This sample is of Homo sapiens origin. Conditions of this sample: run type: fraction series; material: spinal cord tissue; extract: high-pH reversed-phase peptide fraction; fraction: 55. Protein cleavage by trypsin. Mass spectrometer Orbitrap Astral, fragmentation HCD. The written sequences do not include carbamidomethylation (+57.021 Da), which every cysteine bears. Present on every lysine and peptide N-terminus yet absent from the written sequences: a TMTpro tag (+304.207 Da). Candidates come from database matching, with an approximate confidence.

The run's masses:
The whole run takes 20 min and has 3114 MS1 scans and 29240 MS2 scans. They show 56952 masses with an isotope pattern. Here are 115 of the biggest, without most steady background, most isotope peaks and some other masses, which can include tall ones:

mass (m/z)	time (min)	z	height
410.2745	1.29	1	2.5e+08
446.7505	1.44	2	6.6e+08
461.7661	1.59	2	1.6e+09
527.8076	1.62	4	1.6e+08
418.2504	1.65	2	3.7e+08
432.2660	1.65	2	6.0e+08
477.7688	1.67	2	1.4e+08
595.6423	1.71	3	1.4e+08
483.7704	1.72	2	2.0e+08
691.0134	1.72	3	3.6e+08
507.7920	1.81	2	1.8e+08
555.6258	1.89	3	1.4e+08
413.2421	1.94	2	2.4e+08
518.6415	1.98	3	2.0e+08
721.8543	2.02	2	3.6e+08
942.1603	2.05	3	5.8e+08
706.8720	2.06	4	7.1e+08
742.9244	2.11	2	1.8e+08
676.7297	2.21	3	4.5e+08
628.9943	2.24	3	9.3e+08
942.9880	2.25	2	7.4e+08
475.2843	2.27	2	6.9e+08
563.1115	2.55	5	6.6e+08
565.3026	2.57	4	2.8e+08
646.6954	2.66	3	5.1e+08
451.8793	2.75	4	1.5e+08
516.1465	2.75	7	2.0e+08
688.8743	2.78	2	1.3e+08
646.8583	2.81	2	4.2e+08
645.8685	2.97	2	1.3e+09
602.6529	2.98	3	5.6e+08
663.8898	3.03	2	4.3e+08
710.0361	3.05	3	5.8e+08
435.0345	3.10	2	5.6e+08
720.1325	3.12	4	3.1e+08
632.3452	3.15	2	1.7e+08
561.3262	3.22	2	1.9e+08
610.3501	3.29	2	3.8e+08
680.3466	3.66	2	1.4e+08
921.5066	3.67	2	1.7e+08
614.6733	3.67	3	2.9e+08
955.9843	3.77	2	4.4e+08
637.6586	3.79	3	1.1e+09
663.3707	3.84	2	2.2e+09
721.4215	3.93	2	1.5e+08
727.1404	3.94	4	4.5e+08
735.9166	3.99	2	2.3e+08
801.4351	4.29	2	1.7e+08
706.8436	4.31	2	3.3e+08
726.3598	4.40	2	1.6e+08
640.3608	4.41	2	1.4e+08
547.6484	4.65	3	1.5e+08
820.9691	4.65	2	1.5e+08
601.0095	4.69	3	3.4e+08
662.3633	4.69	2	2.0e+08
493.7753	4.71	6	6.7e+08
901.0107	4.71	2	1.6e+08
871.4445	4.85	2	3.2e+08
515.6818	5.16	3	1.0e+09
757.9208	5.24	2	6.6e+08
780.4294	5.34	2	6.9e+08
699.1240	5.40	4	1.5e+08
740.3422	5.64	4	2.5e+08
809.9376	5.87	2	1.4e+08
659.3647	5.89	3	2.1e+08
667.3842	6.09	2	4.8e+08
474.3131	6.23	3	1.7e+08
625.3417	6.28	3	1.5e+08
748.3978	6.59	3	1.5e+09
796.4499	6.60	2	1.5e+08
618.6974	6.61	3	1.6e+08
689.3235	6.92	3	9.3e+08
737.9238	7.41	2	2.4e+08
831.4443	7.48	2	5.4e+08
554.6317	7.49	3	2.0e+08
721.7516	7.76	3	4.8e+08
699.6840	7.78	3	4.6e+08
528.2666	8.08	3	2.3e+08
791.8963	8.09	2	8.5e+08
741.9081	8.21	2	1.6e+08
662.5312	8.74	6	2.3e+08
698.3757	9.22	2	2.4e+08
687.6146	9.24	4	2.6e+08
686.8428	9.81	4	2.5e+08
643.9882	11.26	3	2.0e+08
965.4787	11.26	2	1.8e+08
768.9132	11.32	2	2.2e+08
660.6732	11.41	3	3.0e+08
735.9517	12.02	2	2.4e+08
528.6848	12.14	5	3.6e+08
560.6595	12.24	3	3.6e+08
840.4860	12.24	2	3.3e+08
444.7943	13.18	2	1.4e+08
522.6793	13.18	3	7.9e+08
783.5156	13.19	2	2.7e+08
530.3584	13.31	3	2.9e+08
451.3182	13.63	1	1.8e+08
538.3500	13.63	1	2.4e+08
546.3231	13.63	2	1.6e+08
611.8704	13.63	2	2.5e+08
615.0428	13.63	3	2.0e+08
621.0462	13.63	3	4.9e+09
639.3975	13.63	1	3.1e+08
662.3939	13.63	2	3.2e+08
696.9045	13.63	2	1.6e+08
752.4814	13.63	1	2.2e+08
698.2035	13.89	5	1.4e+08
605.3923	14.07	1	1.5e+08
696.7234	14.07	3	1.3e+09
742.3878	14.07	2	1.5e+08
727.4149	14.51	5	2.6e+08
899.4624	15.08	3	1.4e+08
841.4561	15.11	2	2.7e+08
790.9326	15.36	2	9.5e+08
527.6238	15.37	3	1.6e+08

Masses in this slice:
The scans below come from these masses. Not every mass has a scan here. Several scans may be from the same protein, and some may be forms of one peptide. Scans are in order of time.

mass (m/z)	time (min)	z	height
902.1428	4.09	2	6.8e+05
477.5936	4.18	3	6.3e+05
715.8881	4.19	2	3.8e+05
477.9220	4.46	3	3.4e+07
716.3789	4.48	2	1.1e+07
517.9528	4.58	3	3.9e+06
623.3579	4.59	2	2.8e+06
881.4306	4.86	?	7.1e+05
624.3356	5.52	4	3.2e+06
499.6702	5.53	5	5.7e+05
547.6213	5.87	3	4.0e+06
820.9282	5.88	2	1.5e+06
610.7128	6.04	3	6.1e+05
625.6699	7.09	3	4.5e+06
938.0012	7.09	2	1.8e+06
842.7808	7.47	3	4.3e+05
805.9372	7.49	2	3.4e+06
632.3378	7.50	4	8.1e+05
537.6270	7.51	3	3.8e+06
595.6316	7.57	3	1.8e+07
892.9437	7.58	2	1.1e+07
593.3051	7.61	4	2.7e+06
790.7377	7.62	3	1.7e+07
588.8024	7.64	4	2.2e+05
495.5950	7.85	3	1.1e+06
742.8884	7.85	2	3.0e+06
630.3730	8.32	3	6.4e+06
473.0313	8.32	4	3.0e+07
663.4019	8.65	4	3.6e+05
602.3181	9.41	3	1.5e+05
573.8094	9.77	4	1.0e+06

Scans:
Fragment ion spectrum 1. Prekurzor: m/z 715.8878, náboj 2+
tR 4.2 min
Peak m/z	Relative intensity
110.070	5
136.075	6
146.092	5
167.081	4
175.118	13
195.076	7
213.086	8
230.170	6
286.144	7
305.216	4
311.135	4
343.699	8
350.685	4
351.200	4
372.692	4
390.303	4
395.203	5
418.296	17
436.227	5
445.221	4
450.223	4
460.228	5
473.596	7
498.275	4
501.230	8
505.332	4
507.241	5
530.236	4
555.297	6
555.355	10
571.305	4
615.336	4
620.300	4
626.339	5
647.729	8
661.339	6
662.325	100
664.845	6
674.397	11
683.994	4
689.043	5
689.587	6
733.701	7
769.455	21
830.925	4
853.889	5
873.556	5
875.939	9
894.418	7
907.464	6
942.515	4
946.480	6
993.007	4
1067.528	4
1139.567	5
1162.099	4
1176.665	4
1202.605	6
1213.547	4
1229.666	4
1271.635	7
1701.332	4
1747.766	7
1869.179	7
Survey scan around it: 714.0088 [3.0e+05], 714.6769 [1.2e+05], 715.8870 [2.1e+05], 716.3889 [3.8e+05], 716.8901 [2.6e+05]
Fragment matches: y1 at 175.118, y3 at 436.227, y5 at 662.325, y8 2+ at 507.241, b1 at 418.296, b2 at 555.355, b4 at 769.455, b6 2+ at 498.275, b7 2+ at 555.297, a1 at 390.303, imm. H at 110.070, cleaved tag at 305.216
Match: LHVDPENFR
Confidence: 95%
Protein: Hemoglobin subunit beta (HBB, P68871) (or a close relative)

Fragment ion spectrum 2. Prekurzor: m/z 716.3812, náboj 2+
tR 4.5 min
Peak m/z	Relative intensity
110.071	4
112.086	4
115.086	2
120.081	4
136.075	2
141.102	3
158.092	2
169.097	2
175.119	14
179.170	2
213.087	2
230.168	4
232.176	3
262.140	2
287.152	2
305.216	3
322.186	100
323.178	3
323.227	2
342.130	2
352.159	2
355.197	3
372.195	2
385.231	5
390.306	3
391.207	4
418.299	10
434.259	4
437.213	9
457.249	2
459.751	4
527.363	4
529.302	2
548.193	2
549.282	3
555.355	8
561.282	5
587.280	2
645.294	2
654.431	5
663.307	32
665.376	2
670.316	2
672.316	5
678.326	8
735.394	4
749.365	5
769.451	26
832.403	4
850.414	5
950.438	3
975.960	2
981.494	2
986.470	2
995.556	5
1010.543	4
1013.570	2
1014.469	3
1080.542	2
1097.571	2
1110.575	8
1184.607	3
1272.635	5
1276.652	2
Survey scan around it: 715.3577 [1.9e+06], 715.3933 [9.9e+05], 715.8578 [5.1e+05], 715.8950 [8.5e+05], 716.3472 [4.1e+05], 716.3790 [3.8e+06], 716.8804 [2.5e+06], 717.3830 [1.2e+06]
Compared with scan 1, this peptide measures about 0.99 Da heavier. Shared peaks include scan 1's b1, b2, b4 and y1. Moved by the same mass: that scan's y3 to 437.213, y5 to 663.307.
Fragment matches: y1 at 175.119, y2 at 322.186, y3 at 437.213, y5 at 663.307, y8 at 1014.469, b1 at 418.299, b2 at 555.355, b3 at 654.431, b4 at 769.451, b4 2+ at 385.231, b6 at 995.556, b7 at 1110.575, y1-NH3 at 158.092, y5-H2O at 645.294, a1 at 390.306, a2 at 527.363, int(DP) at 213.087, int(DPE) at 342.130, int(HVD) at 352.159, imm. H at 110.071, imm. R-NH3 at 112.086, imm. F at 120.081, cleaved tag at 305.216
Match: LHVDPEN(deam)FR
Confidence: 99%
Protein: Hemoglobin subunit beta (HBB, P68871) (or a close relative)

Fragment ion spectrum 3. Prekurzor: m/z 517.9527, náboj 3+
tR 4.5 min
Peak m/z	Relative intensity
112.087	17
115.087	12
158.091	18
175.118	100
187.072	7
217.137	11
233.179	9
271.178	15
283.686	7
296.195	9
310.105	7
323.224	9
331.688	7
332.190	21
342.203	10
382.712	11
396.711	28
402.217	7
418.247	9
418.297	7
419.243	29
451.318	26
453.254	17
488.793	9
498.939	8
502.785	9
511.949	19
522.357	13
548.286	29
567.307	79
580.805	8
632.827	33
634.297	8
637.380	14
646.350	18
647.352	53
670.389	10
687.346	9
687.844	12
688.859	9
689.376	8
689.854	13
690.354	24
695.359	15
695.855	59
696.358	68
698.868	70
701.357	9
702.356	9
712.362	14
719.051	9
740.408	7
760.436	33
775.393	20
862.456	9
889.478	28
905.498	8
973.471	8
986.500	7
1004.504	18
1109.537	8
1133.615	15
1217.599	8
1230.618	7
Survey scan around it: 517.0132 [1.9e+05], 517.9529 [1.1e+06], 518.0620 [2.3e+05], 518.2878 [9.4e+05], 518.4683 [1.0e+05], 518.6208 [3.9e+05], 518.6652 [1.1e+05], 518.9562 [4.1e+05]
Fragment matches: y1 at 175.118, y3 at 419.243, y4 at 548.286, y5 at 647.352, y6 at 760.436, y7 at 889.478, y8 at 1004.504, y9 2+ at 580.805, b3 2+ at 332.190, b4 2+ at 396.711, b5 at 905.498, b5 2+ at 453.254, b6 2+ at 502.785, b7 at 1133.615, b7 2+ at 567.307, b8 2+ at 632.827, b9 2+ at 689.376, y1-NH3 at 158.091, y2-NH3 at 271.178, y3-NH3 at 402.217, y8-H2O at 986.500, b3-NH3 at 646.350, b4-NH3 at 775.393, parent-H2O 3+ at 511.949, int(EIV) at 342.203, imm. R-NH3 at 112.087
Match: SRDEIVEMIR
Confidence: 99%
Protein: Unconventional myosin-XVIIIa (MYO18A, Q92614)

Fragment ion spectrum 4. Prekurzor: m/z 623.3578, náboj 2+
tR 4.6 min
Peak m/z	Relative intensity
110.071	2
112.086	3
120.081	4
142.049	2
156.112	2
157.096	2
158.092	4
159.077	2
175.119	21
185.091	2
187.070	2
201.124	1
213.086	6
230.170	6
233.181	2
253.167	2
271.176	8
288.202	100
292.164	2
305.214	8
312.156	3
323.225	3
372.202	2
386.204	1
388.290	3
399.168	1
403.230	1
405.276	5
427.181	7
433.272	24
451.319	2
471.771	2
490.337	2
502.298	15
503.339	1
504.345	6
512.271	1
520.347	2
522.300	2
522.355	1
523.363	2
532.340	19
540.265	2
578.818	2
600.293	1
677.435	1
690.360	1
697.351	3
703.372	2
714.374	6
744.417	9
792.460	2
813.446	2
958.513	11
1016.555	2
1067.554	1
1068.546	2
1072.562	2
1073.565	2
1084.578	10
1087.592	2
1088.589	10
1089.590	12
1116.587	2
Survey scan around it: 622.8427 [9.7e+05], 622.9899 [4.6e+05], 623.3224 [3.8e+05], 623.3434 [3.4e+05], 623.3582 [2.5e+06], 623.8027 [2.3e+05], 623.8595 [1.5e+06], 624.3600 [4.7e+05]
Fragment matches: y1 at 175.119, y2 at 288.202, y3 at 403.230, y4 at 502.298, y6 at 714.374, y7 at 813.446, b1 at 433.272, b2 at 532.340, b4 at 744.417, b6 at 958.513, y1-NH3 at 158.092, y2-NH3 at 271.176, y3-NH3 at 386.204, y5-NH3 at 600.293, y6-NH3 at 697.351, a1 at 405.276, a2 at 504.345, int(PD-CO) at 185.091, int(PD) at 213.086, int(VPD) at 312.156, int(PDVD) at 427.181, int(PDVDI) at 540.265, imm. R-NH3 at 112.086, cleaved tag at 305.214
Match: QVPDVDIR
Confidence: 99%
Protein: Neuroblast differentiation-associated protein AHNAK (AHNAK, Q09666)

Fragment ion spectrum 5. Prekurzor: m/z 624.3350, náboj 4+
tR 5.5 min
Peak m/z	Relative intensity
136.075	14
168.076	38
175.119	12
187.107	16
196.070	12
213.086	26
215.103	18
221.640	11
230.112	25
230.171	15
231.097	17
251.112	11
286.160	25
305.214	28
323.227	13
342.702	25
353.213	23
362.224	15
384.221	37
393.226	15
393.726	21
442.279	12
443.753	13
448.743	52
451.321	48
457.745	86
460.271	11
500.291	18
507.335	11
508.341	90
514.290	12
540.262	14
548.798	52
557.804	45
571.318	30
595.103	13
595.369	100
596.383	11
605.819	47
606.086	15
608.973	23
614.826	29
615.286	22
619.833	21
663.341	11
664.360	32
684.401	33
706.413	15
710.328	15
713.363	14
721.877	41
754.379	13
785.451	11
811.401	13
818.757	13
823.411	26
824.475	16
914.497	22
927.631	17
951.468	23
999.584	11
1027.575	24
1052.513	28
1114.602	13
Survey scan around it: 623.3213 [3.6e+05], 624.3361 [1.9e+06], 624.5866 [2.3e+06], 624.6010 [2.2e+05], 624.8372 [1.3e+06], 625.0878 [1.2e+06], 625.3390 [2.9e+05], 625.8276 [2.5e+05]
Fragment matches: y1 at 451.321, y2 at 508.341, y3 at 595.369, y4 2+ at 362.224, y5 at 824.475, b1 at 442.279, b1 2+ at 221.640, b2 at 571.318, b2 2+ at 286.160, b3 at 684.401, b3 2+ at 342.702, b4 at 785.451, b4 2+ at 393.226, b5 at 914.497, b5 2+ at 457.745, b6 at 1027.575, b6 2+ at 514.290, b7 at 1114.602, b7 2+ at 557.804, b8 2+ at 614.826, b9 2+ at 664.360, b10 2+ at 721.877, y4-NH3 at 706.413, y4-H2O 2+ at 353.213, b4-H2O 2+ at 384.221, b5-H2O 2+ at 448.743, b7-H2O 2+ at 548.798, b8-H2O 2+ at 605.819, b10-NH3 2+ at 713.363, a6 at 999.584, parent-H2O 4+ at 619.833, int(VD-CO) at 187.107, int(TE-H2O) at 213.086, int(VD) at 215.103, int(TQ) at 230.112, int(TE) at 231.097, cleaved tag at 305.214
Match: HELTEISNVDVETQSGK
Confidence: 99%
Protein: Neuroblast differentiation-associated protein AHNAK (AHNAK, Q09666)

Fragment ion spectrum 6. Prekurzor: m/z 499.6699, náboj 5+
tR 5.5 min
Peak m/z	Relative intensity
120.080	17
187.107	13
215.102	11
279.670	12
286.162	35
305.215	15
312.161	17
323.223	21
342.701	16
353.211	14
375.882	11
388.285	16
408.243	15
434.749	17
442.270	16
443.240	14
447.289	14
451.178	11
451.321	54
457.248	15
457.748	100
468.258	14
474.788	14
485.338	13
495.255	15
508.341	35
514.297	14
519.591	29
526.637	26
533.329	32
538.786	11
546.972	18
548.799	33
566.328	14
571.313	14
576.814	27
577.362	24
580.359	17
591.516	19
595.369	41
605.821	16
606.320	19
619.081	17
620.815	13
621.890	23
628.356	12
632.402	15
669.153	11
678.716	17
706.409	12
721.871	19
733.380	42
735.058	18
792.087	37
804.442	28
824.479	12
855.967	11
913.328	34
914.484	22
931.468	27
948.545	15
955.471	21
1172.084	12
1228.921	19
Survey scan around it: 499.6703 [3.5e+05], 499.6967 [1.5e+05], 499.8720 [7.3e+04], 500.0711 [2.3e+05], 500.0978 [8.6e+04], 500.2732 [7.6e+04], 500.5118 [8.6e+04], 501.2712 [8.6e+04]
Same neutral mass as scan 5, at another charge and at about the same time. Recurring here: scan 5's b5, b5 2+, b6 2+, b10 2+, y1, y2, y3 and y5.
Fragment matches: y1 at 451.321, y2 at 508.341, y3 at 595.369, y5 at 824.479, b1 at 442.270, b2 at 571.313, b2 2+ at 286.162, b3 2+ at 342.701, b5 at 914.484, b5 2+ at 457.748, b6 2+ at 514.297, b10 2+ at 721.871, y3-H2O at 577.362, y4-NH3 at 706.409, y4-H2O 2+ at 353.211, y6-H2O 2+ at 468.258, b7-H2O 2+ at 548.799, b8-H2O 2+ at 605.821, b8-NH3 2+ at 606.320, cleaved tag at 305.215
Match: HELTEISNVDVETQSGK
Confidence: 99%
Protein: Neuroblast differentiation-associated protein AHNAK (AHNAK, Q09666)

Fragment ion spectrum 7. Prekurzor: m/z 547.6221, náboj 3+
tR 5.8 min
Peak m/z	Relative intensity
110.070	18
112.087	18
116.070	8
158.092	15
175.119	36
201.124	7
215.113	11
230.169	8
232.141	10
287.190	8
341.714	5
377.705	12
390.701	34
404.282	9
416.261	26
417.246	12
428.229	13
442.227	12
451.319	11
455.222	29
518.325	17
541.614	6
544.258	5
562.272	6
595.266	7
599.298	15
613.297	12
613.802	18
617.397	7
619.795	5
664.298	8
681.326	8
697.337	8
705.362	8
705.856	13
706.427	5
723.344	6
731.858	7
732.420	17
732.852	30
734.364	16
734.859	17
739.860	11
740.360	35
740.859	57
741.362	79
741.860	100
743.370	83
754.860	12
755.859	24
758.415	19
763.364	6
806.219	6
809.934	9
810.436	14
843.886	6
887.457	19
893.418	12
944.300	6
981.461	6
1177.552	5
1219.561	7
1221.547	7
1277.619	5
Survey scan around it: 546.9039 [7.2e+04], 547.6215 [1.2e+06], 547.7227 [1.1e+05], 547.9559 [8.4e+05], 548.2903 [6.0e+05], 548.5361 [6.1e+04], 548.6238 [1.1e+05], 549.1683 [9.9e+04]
Fragment matches: y1 at 175.119, y2 at 232.141, y4 at 416.261, y7 at 681.326, y8 2+ at 390.701, y9 2+ at 455.222, y11 2+ at 562.272, b1 at 404.282, b2 at 518.325, b3 at 617.397, b4 at 732.420, y1-NH3 at 158.092, y2-NH3 at 215.113, y7-NH3 at 664.298, y8-NH3 at 763.364, y12-H2O at 1219.561, parent-H2O 3+ at 541.614, imm. R-NH3 at 112.087
Match: VNVDEVGGEALGR + a sodium ion in place of a proton (+21.982 Da) (site open)
Confidence: 90%
Protein: Hemoglobin subunit beta (HBB, P68871) (or a close relative)

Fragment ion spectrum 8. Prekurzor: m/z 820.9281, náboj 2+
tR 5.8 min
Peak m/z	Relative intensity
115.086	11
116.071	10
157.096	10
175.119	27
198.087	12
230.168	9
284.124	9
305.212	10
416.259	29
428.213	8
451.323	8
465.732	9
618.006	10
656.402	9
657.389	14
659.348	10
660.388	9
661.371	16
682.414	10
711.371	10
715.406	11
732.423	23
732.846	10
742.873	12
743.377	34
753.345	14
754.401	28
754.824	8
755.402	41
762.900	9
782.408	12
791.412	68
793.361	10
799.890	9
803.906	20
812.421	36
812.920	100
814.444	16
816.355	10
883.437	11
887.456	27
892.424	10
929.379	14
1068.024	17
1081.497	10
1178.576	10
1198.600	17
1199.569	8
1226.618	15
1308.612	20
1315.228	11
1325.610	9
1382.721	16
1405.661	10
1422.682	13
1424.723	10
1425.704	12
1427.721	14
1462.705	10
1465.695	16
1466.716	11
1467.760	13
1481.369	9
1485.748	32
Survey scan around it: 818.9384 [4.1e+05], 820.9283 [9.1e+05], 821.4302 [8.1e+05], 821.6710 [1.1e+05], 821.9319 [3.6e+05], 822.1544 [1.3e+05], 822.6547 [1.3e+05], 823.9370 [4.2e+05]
Fragment matches: y1 at 175.119, y4 at 416.259, y7 at 659.348, y9 at 887.456, b4 at 754.401, b5 at 883.437, b12 at 1466.716, parent-NH3 2+ at 812.421, cleaved tag at 305.212
Match: VNVDEVGGEALGR and a sodium ion in place of a proton (+21.982 Da), position not fixed by the fragments
Confidence: 40%
Protein: Hemoglobin subunit beta (HBB, P68871) (or a close relative), if the peptide is right

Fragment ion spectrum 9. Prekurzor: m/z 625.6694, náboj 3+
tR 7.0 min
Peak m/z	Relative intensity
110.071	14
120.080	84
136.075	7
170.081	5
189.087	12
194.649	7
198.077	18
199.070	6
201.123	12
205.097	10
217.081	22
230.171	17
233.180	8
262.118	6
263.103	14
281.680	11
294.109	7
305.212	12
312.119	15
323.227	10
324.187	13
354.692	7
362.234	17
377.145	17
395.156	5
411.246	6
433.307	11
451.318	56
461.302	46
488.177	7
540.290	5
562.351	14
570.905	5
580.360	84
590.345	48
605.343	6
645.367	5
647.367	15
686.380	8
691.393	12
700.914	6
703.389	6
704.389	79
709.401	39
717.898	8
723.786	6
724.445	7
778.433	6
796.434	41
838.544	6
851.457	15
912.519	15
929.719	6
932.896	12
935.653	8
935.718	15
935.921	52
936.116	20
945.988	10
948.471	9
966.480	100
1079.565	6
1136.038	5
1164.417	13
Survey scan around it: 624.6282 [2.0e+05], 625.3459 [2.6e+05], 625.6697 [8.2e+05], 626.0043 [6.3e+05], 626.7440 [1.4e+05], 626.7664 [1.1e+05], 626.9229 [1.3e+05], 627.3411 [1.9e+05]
Fragment matches: y1 at 451.318, y2 at 580.360, y3 at 709.401, y4 at 796.434, b1 at 362.234, b2 at 461.302, b3 at 590.345, b4 at 647.367, b5 at 704.389, b6 at 851.457, b7 at 966.480, b8 at 1079.565, y2-H2O 2+ at 281.680, y3-H2O at 691.393, b5-H2O at 686.380, b7-H2O at 948.471, a2 at 433.307, a3 at 562.351, int(SE-CO) at 189.087, int(SE-H2O) at 199.070, int(LS) at 201.123, int(GF) at 205.097, int(SE) at 217.081, int(GGF) at 262.118, int(FD) at 263.103, int(GGFD) at 377.145, imm. F at 120.080, cleaved tag at 305.212
Match: GVEGGFDLSEEK
Confidence: 99%
Protein: Ubiquitin carboxyl-terminal hydrolase 5 (USP5, P45974)

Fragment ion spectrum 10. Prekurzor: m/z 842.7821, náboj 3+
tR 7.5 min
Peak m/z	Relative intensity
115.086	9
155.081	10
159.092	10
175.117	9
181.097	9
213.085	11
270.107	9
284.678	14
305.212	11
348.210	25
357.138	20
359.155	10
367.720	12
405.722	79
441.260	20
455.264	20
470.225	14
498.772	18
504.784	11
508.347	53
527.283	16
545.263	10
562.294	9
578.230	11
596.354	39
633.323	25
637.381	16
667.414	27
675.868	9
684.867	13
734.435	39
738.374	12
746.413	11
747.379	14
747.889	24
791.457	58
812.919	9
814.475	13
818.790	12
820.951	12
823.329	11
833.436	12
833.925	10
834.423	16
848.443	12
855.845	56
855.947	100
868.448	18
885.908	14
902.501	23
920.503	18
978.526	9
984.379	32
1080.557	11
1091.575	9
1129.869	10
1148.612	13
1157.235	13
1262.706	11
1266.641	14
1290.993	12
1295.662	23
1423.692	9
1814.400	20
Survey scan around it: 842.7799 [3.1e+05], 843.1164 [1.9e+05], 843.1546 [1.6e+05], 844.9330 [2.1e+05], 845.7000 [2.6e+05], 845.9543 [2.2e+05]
Fragment matches: y2 at 508.347, y3 at 637.381, y4 at 734.435, y4 2+ at 367.720, y5 at 791.457, y6 at 920.503, y8 at 1148.612, b3 at 596.354, b4 2+ at 348.210, b5 2+ at 405.722, b6 2+ at 455.264, b7 2+ at 498.772, b8 2+ at 527.283, b10 2+ at 633.323, b12 2+ at 747.379, b14 2+ at 868.448, y6-H2O at 902.501, b7-H2O at 978.526, b12-H2O 2+ at 738.374, int(GP) at 155.081, int(PD) at 213.085, int(GPD) at 270.107, int(SGPD) at 357.138, int(DVSG) at 359.155, cleaved tag at 305.212
Match: GPHVDVSGPDIDIEGPEGK
Confidence: 99%
Protein: Neuroblast differentiation-associated protein AHNAK (AHNAK, Q09666)

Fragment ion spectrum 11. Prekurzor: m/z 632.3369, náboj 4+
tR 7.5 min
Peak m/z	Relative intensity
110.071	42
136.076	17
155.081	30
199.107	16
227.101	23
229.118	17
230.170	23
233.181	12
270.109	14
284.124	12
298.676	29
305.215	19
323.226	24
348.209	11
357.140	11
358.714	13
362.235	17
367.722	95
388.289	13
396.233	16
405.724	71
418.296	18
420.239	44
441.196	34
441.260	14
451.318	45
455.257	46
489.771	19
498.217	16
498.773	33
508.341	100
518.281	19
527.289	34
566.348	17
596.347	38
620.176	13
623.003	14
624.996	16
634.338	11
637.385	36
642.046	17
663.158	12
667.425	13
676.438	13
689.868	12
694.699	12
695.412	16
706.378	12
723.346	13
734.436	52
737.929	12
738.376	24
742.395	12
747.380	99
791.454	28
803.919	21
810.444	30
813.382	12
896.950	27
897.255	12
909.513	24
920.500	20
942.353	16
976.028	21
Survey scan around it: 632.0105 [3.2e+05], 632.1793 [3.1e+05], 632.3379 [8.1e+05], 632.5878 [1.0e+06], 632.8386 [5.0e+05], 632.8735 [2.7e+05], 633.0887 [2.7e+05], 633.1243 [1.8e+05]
Same neutral mass as scan 10, in a different charge state and at about the same time. Recurring here: that scan's b8 2+, b12 2+, y2, y3, y4, y4 2+, y5 and y6.
Fragment matches: y1 at 451.318, y2 at 508.341, y3 at 637.385, y4 at 734.436, y4 2+ at 367.722, y5 at 791.454, y5 2+ at 396.233, y6 at 920.500, b1 at 362.235, b3 at 596.347, b3 2+ at 298.676, b4 at 695.412, b4 2+ at 348.209, b5 at 810.444, b5 2+ at 405.724, b6 at 909.513, b6 2+ at 455.257, b7 2+ at 498.773, b8 2+ at 527.289, b11 2+ at 689.868, b12 2+ at 747.380, b13 2+ at 803.919, b15 2+ at 896.950, y4-H2O 2+ at 358.714, b7-H2O 2+ at 489.771, b8-H2O 2+ at 518.281, b12-H2O 2+ at 738.376, a4 at 667.425, int(GP) at 155.081, int(PE-CO) at 199.107, int(PE) at 227.101, int(DI) at 229.118, int(GPD) at 270.109, int(EGP) at 284.124, int(SGPD) at 357.140, int(PDID) at 441.196, imm. H at 110.071, cleaved tag at 305.215
Match: GPHVDVSGPDIDIEGPEGK
Confidence: 99%
Protein: Neuroblast differentiation-associated protein AHNAK (AHNAK, Q09666)

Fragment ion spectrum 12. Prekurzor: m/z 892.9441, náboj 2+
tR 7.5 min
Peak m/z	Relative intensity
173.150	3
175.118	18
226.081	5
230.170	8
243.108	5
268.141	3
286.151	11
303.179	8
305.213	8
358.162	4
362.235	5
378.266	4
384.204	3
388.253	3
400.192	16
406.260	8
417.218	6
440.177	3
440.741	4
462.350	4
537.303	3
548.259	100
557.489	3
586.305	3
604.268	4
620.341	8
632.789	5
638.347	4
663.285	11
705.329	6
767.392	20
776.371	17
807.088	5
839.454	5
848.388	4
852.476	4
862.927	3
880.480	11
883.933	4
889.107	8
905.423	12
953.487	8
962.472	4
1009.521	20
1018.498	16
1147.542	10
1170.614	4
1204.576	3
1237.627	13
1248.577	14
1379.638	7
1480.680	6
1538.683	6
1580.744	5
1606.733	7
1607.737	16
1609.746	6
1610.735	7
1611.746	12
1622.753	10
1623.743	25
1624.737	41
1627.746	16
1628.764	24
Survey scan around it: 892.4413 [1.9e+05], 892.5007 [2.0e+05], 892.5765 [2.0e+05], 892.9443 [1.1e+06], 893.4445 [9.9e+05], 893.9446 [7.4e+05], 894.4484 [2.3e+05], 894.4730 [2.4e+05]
Fragment matches: y1 at 175.118, y2 at 303.179, y3 at 417.218, y4 at 548.259, y5 at 663.285, y6 at 776.371, y7 at 905.423, y8 at 1018.498, y9 at 1147.542, y10 at 1248.577, y11 at 1379.638, b1 at 406.260, b2 at 537.303, b3 at 638.347, b4 at 767.392, b5 at 880.480, b6 at 1009.521, b8 at 1237.627, y2-NH3 at 286.151, y3-NH3 at 400.192, b3-H2O at 620.341, a1 at 378.266, a5 at 852.476, parent-H2O 2+ at 883.933, int(NQ) at 243.108, int(EID) at 358.162, cleaved tag at 305.213
Match: TMTELEIDMNQR
Confidence: 99%
Protein: Ubiquitin carboxyl-terminal hydrolase 5 (USP5, P45974)

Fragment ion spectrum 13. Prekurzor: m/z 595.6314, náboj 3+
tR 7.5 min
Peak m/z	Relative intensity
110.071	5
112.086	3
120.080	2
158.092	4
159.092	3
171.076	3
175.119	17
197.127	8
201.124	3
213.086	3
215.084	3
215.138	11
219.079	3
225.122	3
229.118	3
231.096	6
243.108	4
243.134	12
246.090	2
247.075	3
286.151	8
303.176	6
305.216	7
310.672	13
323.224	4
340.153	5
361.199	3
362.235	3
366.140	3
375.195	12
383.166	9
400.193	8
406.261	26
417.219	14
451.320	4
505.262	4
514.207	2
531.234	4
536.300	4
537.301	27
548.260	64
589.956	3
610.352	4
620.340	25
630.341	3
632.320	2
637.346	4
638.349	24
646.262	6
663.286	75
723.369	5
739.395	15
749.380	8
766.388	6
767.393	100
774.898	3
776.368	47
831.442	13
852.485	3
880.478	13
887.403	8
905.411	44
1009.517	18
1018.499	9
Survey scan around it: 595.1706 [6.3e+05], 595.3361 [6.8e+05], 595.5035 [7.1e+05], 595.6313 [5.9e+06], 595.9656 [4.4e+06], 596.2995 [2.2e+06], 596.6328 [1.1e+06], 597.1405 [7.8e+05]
The same neutral mass as scan 12, in a different charge state and at about the same time. Shared peaks include scan 12's y1, y2, y3, y4, y5, y6, y7 and y8.
Fragment matches: y1 at 175.119, y2 at 303.176, y3 at 417.219, y4 at 548.260, y5 at 663.286, y6 at 776.368, y7 at 905.411, y8 at 1018.499, b1 at 406.261, b2 at 537.301, b3 at 638.349, b4 at 767.393, b5 at 880.478, b6 at 1009.517, y1-NH3 at 158.092, y2-NH3 at 286.151, y3-NH3 at 400.193, y4-NH3 at 531.234, y5-NH3 at 646.262, y7-H2O at 887.403, b3-H2O at 620.340, b4-H2O at 749.380, a3 at 610.352, a4 at 739.395, a5 at 852.485, parent-NH3 3+ at 589.956, int(ID-CO) at 201.124, int(TE-H2O) at 213.086, int(EL-CO) at 215.138, int(DM-CO) at 219.079, int(EL-H2O) at 225.122, int(ID) at 229.118, int(TE) at 231.096, int(NQ) at 243.108, int(EL) at 243.134, int(MN) at 246.090, int(DM) at 247.075, imm. R-NH3 at 112.086, cleaved tag at 305.216
Match: TMTELEIDMNQR
Confidence: 99%
Protein: Ubiquitin carboxyl-terminal hydrolase 5 (USP5, P45974)

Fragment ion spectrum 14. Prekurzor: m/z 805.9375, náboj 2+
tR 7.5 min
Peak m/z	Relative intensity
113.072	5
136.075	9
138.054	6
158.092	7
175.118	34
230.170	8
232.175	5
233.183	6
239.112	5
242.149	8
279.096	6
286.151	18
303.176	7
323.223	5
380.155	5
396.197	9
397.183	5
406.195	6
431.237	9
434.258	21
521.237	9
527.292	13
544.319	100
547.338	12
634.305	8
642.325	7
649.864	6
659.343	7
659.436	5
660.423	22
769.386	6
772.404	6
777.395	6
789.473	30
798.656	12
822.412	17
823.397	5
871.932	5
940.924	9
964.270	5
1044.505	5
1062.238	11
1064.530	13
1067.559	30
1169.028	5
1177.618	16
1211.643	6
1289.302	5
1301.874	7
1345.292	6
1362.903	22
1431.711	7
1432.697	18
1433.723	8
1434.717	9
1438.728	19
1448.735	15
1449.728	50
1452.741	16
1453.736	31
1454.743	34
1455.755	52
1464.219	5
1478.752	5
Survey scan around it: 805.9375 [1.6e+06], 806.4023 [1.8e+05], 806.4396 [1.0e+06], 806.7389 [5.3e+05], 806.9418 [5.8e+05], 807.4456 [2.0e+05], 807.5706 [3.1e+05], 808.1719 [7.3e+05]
Fragment matches: y1 at 175.118, y2 at 303.176, y3 at 431.237, y4 at 544.319, y5 at 659.343, y6 at 822.412, y8 at 1064.530, y9 at 1177.618, b1 at 434.258, b2 at 547.338, b3 at 660.423, b4 at 789.473, b6 at 1067.559, y1-NH3 at 158.092, y2-NH3 at 286.151, y4-NH3 at 527.292, y5-NH3 at 642.325, int(LQ) at 242.149, int(YD) at 279.096, int(LEY) at 406.195, imm. Y at 136.075
Match: ELLEYDLQQR
Confidence: 99%
Protein: E3 ubiquitin-protein ligase UBR4 (UBR4, Q5T4S7)

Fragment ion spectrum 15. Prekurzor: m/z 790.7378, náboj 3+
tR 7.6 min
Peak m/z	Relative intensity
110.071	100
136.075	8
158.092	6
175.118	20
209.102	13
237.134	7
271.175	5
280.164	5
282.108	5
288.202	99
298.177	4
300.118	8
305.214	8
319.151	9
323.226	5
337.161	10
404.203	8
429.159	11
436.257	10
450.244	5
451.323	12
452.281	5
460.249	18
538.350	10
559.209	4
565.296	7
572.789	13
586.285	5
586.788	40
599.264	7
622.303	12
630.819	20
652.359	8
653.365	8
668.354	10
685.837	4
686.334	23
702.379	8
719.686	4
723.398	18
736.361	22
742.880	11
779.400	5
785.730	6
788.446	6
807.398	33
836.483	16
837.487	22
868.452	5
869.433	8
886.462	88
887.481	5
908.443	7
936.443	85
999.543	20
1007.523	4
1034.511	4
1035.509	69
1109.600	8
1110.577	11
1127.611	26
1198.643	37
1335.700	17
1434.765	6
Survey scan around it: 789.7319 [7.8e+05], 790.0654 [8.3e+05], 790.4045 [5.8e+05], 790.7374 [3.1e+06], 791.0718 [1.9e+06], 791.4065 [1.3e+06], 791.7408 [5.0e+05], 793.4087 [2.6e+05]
Fragment matches: y1 at 175.118, y2 at 288.202, y4 at 460.249, y6 at 702.379, y8 at 886.462, y9 at 999.543, y10 at 1127.611, y11 at 1198.643, y12 at 1335.700, y12 2+ at 668.354, y13 at 1434.765, b1 at 436.257, b2 at 565.296, b5 at 736.361, b6 at 807.398, b7 at 936.443, b8 at 1035.509, b9 2+ at 586.788, b10 2+ at 622.303, b11 2+ at 686.334, b12 2+ at 742.880, y1-NH3 at 158.092, y2-NH3 at 271.175, y8-H2O at 868.452, y8-NH3 at 869.433, y10-H2O at 1109.600, y10-NH3 at 1110.577, a6 at 779.400, a7 at 908.443, int(HA) at 209.102, int(VH) at 237.134, int(LPS-H2O) at 280.164, int(LPS) at 298.177, int(HAQ) at 337.161, int(HAQL) at 450.244, int(PSLEGD) at 599.264, imm. H at 110.071, cleaved tag at 305.214
Match: MEGGGAEVHAQLPSLEGDLR
Confidence: 99%
Protein: Neuroblast differentiation-associated protein AHNAK (AHNAK, Q09666)
Likely also present: FAEALPSDEEGESYSK (3+, m/z 789.73): y1 at 451.323, y2 at 538.350, b3 at 652.359, b4 at 723.398, y4 at 788.446, b5 at 836.483

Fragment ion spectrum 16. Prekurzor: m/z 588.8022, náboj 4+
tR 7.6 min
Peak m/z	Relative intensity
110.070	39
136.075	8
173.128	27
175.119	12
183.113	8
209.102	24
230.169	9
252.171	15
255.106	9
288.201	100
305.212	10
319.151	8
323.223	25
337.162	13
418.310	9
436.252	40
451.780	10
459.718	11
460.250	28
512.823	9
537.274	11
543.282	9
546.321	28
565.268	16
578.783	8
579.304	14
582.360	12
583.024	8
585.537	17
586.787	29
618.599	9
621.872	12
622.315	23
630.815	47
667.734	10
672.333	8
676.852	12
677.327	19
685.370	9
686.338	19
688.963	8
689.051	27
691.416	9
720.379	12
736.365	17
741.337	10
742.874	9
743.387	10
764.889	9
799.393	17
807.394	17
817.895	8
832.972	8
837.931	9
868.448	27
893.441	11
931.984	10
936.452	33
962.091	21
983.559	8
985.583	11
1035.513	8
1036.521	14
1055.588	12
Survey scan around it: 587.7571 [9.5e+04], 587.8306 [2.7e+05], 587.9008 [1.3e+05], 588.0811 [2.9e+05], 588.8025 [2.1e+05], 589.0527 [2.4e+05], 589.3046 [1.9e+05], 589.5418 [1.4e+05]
Compared with scan 15, the neutral mass is about 18.01 Da lighter. The peaks in common include scan 15's b7, b8, b9 2+, b11 2+, b12 2+, y1, y2 and y4. Moved by the same mass: that scan's y8 to 868.448.
Fragment matches: y1 at 175.119, y2 at 288.201, y4 at 460.250, y8 at 868.448, b1 at 436.252, b3 at 622.315, b5 at 736.365, b6 at 807.394, b7 at 936.452, b8 at 1035.513, b9 2+ at 586.787, b11 2+ at 686.338, b12 2+ at 742.874, y14-NH3 2+ at 764.889, b11-H2O 2+ at 677.327, int(S(-h2o)L) at 183.113, int(HA) at 209.102, int(HAQ) at 337.162, imm. H at 110.070, cleaved tag at 305.212
Match: MEGGGAEVHAQLPS(-h2o)LEGDLR
Confidence: 50%
Also possible: MEGGGAEVHAQLPSLE(-h2o)GDLR 35%
Same sequence; the site is what is uncertain.
Protein: Neuroblast differentiation-associated protein AHNAK (AHNAK, Q09666)

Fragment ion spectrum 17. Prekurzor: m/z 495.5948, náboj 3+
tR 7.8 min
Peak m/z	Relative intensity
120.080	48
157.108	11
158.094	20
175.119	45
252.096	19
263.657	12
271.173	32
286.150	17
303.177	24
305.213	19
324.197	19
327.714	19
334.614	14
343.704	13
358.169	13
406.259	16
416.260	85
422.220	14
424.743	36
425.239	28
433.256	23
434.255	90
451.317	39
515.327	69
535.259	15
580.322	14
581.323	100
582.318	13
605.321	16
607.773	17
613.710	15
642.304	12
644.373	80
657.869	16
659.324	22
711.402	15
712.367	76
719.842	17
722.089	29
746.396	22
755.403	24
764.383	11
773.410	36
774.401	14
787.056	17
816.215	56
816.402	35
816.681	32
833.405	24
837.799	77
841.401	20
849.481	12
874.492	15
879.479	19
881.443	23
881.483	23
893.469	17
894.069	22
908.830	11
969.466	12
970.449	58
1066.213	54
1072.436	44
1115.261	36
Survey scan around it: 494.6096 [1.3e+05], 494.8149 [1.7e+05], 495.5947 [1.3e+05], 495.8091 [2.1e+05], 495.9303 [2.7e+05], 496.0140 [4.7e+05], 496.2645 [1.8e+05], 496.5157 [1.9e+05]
Fragment matches: y1 at 175.119, y2 at 303.177, y3 at 416.260, y4 at 515.327, y5 at 644.373, y6 at 773.410, b1 at 434.255, b2 at 581.323, b3 at 712.367, b4 at 841.401, b5 at 970.449, y1-H2O at 157.108, y1-NH3 at 158.094, y2-NH3 at 286.150, y6-H2O at 755.403, a1 at 406.259, imm. F at 120.080, cleaved tag at 305.213
Match: EFMEEVIQR
Confidence: 99%
Protein: von Willebrand factor (VWF, P04275)

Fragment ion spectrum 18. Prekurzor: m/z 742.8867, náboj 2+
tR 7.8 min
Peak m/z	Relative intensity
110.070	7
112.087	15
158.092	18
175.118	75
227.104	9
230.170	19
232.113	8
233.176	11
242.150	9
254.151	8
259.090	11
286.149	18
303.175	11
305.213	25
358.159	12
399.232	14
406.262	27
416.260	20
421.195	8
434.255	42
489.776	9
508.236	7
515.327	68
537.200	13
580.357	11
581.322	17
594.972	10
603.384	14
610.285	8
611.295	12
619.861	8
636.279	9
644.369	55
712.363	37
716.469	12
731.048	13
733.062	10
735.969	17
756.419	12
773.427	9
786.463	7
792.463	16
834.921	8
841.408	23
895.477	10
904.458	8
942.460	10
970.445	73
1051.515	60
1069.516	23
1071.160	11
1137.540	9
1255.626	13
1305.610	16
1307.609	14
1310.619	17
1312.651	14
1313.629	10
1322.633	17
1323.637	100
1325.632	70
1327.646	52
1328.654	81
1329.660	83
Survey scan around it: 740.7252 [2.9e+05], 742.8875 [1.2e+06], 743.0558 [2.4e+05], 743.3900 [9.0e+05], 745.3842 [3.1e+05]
The same neutral mass as scan 17, at another charge and at about the same time. The peaks in common include that scan's b3, b4, b5, y1, y2, y3, y4 and y5.
Fragment matches: y1 at 175.118, y2 at 303.175, y3 at 416.260, y4 at 515.327, y5 at 644.369, y7 at 904.458, y8 at 1051.515, b1 at 434.255, b2 at 581.322, b3 at 712.363, b4 at 841.408, b5 at 970.445, b6 at 1069.516, y1-NH3 at 158.092, y2-NH3 at 286.149, y3-NH3 at 399.232, a1 at 406.262, int(IQ) at 242.150, int(EE) at 259.090, int(EEV) at 358.159, int(FMEE) at 537.200, imm. R-NH3 at 112.087, cleaved tag at 305.213
Match: EFMEEVIQR
Confidence: 99%
Protein: von Willebrand factor (VWF, P04275)

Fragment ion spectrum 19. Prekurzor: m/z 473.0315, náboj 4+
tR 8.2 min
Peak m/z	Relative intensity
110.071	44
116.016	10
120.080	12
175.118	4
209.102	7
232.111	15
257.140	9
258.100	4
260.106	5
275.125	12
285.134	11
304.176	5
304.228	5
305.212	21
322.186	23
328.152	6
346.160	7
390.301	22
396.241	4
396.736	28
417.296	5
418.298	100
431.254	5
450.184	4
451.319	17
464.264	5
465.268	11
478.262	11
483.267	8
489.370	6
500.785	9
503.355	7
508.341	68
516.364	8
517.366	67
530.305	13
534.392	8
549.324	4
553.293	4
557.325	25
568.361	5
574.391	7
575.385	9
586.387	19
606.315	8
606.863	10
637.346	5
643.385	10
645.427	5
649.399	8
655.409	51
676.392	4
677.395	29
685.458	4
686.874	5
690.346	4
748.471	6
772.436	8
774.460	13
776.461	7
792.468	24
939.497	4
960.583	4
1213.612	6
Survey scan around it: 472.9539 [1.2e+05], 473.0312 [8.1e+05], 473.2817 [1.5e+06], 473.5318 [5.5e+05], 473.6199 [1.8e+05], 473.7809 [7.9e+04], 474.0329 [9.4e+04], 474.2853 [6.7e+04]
Fragment matches: y1 at 451.319, y2 at 508.341, y3 at 655.409, y4 at 792.468, y4 2+ at 396.736, y5 2+ at 465.268, y6 2+ at 500.785, y7 2+ at 557.325, y8 2+ at 606.863, y9 2+ at 686.874, b1 at 418.298, b2 at 517.366, b3 at 677.395, b4 at 776.461, b6 at 960.583, b7 2+ at 549.324, y4-H2O at 774.460, a1 at 390.301, a2 at 489.370, a3 at 649.399, a4 at 748.471, int(AH) at 209.102, int(VC-CO) at 232.111, int(HF-CO) at 257.140, int(VC) at 260.106, int(HH) at 275.125, int(HF) at 285.134, int(LAH) at 322.186, int(AHH) at 346.160, imm. H at 110.071, imm. F at 120.080, cleaved tag at 305.212
Match: LVCVLAHHFGK
Confidence: 99%
Protein: Hemoglobin subunit beta (HBB, P68871) (or a close relative)

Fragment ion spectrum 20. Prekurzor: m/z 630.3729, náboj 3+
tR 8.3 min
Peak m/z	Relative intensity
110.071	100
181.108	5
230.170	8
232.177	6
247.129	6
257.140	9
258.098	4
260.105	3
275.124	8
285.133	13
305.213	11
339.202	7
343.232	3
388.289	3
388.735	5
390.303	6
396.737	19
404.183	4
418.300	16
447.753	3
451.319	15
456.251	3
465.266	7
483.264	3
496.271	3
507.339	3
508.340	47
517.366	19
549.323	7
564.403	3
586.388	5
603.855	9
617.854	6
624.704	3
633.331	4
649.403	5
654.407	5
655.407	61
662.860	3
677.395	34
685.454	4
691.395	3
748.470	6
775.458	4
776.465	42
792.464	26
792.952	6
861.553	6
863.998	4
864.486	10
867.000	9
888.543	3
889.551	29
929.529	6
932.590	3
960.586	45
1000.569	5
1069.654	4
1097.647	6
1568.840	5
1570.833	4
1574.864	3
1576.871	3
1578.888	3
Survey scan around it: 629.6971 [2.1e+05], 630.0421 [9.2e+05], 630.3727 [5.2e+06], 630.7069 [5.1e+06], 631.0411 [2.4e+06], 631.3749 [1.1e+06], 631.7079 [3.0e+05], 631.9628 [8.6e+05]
Same neutral mass as scan 19, at another charge and at about the same time. Shared peaks include that scan's b6, b7 2+, y1, y2, y3, y4, y4 2+ and y5 2+.
Fragment matches: y1 at 451.319, y2 at 508.340, y3 at 655.407, y4 at 792.464, y4 2+ at 396.737, y5 at 929.529, y5 2+ at 465.266, y6 at 1000.569, b1 at 418.300, b2 at 517.366, b3 at 677.395, b4 at 776.465, b5 at 889.551, b6 at 960.586, b7 at 1097.647, b7 2+ at 549.323, b8 2+ at 617.854, b9 2+ at 691.395, a1 at 390.303, a3 at 649.403, a4 at 748.470, a5 at 861.553, a6 at 932.590, a7 at 1069.654, parent-NH3 3+ at 624.704, int(HH-CO) at 247.129, int(HF-CO) at 257.140, int(VC) at 260.105, int(HH) at 275.124, int(HF) at 285.133, imm. H at 110.071, cleaved tag at 305.213
Match: LVCVLAHHFGK
Confidence: 99%
Protein: Hemoglobin subunit beta (HBB, P68871) (or a close relative)

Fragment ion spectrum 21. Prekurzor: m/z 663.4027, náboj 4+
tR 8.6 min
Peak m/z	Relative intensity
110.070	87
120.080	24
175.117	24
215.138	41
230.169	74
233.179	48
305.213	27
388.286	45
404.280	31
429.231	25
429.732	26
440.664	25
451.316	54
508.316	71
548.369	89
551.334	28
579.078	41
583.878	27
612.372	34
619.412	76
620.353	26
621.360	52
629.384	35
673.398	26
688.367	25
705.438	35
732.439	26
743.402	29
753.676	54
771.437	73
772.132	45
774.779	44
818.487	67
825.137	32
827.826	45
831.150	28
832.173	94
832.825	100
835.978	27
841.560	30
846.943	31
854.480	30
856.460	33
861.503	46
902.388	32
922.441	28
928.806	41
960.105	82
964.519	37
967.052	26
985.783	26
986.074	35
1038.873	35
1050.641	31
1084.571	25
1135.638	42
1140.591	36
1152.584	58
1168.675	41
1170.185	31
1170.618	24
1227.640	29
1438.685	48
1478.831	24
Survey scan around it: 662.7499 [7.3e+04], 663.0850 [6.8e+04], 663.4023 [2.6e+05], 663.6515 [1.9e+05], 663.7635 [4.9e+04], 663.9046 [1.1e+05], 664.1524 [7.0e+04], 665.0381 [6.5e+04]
Fragment matches: y1 at 451.316, y2 at 548.369, y3 at 619.412, y7 2+ at 705.438, y9 2+ at 818.487, b3 2+ at 508.316, b5 2+ at 621.360, imm. F at 120.080, cleaved tag at 305.213
Match: FKMPEMNIKAPK
Confidence: 90%
Protein: Neuroblast differentiation-associated protein AHNAK (AHNAK, Q09666)

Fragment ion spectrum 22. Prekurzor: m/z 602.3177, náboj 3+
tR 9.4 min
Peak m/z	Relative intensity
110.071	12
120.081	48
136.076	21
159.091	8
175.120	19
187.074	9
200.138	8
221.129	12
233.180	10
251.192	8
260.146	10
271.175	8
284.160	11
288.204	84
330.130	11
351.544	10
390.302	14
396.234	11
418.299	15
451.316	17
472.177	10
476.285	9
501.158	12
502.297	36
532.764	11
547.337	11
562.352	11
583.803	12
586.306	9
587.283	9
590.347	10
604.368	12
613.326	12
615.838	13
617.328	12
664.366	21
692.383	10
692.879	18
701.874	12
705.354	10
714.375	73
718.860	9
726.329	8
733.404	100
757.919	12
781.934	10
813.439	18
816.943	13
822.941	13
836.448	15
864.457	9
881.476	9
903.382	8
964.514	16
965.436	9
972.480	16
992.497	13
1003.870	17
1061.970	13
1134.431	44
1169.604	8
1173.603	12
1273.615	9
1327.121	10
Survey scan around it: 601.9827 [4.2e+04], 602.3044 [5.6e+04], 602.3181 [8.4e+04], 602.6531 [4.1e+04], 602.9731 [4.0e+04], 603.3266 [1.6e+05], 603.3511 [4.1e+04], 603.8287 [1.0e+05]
Compared with scan 4, this peptide measures about 559.23 Da heavier. Recurring here: that scan's y1, y2, y4, y6 and y7. Moved by the same mass: scan 4's b1 to 992.497 (b6 here).
Fragment matches: y1 at 175.120, y2 at 288.204, y4 at 502.297, y5 at 617.328, y6 at 714.375, y7 at 813.439, b1 at 418.299, b2 at 547.337, b3 at 604.368, b4 at 733.404, b5 at 864.457, b6 at 992.497, y2-NH3 at 271.175, a1 at 390.302, a5 at 836.448, a6 at 964.514, int(DVD) at 330.130
Match: IEGEMQVPDVDIR
Confidence: 99%
Protein: Neuroblast differentiation-associated protein AHNAK (AHNAK, Q09666)

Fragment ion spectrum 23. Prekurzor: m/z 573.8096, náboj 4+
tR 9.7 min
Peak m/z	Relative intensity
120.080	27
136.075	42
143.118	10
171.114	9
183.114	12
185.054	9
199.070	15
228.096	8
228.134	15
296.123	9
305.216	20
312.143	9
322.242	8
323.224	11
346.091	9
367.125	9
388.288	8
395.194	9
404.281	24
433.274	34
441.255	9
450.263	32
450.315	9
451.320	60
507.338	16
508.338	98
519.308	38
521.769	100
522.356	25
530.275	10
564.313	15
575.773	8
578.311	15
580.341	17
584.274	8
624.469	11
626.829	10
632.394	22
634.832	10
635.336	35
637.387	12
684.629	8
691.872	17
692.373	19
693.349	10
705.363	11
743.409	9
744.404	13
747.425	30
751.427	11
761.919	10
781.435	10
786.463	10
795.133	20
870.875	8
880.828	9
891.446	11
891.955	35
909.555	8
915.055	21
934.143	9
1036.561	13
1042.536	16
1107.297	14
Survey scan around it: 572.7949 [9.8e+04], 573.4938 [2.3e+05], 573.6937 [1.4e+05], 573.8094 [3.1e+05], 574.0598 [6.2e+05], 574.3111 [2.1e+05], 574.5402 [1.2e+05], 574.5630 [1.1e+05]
Fragment matches: y1 at 451.320, y2 at 508.338, y3 at 637.387, y5 at 781.435, b1 at 404.281, b2 at 519.308, b3 at 632.394, b4 at 747.425, b7 at 1042.536, int(DT(-h2o)P) at 296.123, cleaved tag at 305.216
Match: VDIDT(-h2o)PDINIEGSEGK
Confidence: 50%
Also possible: VDIDTPD(-h2o)INIEGSEGK 35%
Same sequence; the site is what is uncertain.
Protein: Neuroblast differentiation-associated protein AHNAK (AHNAK, Q09666)

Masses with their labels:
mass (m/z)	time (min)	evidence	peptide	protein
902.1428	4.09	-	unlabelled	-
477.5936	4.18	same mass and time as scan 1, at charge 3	LHVDPENFR	HBB (or a close relative)
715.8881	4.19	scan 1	LHVDPENFR	HBB (or a close relative)
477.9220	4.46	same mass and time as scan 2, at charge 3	LHVDPEN(deam)FR	HBB (or a close relative)
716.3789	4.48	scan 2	LHVDPEN(deam)FR	HBB (or a close relative)
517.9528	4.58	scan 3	SRDEIVEMIR	MYO18A
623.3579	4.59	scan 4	QVPDVDIR	AHNAK
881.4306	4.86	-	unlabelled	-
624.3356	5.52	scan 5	HELTEISNVDVETQSGK	AHNAK
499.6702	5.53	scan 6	HELTEISNVDVETQSGK	AHNAK
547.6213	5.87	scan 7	VNVDEVGGEALGR, carrying a sodium ion in place of a proton (+21.982 Da) at an undetermined site	HBB (or a close relative)
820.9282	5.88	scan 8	VNVDEVGGEALGR + a sodium ion in place of a proton (+21.982 Da) (site open) (only a guess)	HBB (or a close relative), if the peptide is right
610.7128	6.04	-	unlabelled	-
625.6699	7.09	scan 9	GVEGGFDLSEEK	USP5
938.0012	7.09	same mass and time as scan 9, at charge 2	GVEGGFDLSEEK	USP5
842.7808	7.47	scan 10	GPHVDVSGPDIDIEGPEGK	AHNAK
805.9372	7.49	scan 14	ELLEYDLQQR	UBR4
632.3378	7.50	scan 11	GPHVDVSGPDIDIEGPEGK	AHNAK
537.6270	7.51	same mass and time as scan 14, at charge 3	ELLEYDLQQR	UBR4
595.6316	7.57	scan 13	TMTELEIDMNQR	USP5
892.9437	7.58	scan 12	TMTELEIDMNQR	USP5
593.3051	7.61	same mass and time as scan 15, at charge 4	MEGGGAEVHAQLPSLEGDLR	AHNAK
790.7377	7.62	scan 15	MEGGGAEVHAQLPSLEGDLR	AHNAK
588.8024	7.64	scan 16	MEGGGAEVHAQLPS(-h2o)LEGDLR (site uncertain)	AHNAK
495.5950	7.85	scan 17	EFMEEVIQR	VWF
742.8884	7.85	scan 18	EFMEEVIQR	VWF
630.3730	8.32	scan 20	LVCVLAHHFGK	HBB (or a close relative)
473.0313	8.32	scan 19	LVCVLAHHFGK	HBB (or a close relative)
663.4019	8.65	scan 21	FKMPEMNIKAPK	AHNAK
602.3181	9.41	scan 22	IEGEMQVPDVDIR	AHNAK
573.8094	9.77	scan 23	VDIDT(-h2o)PDINIEGSEGK (site uncertain)	AHNAK

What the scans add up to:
- Scans 1, 2, 7, 19 and 20: 3 peptides of Hemoglobin subunit beta (HBB, P68871). These scans cover residues 19-31, 97-105 and 111-121 of its 147 residues. 1 of the peptides could also come from a close relative. Scan 8 may belong here too.
- Scans 4, 5, 6, 10, 11, 15, 16, 21, 22 and 23: 7 peptides of Neuroblast differentiation-associated protein AHNAK (AHNAK, Q09666). These scans cover residues 187-203, 934-945, 1092-1104, 2417-2435, 3712-3727 and 5248-5267 of its 5890 residues.
- Scans 9, 12 and 13: 2 peptides of Ubiquitin carboxyl-terminal hydrolase 5 (USP5, P45974). These scans cover residues 102-113 and 292-303 of its 858 residues.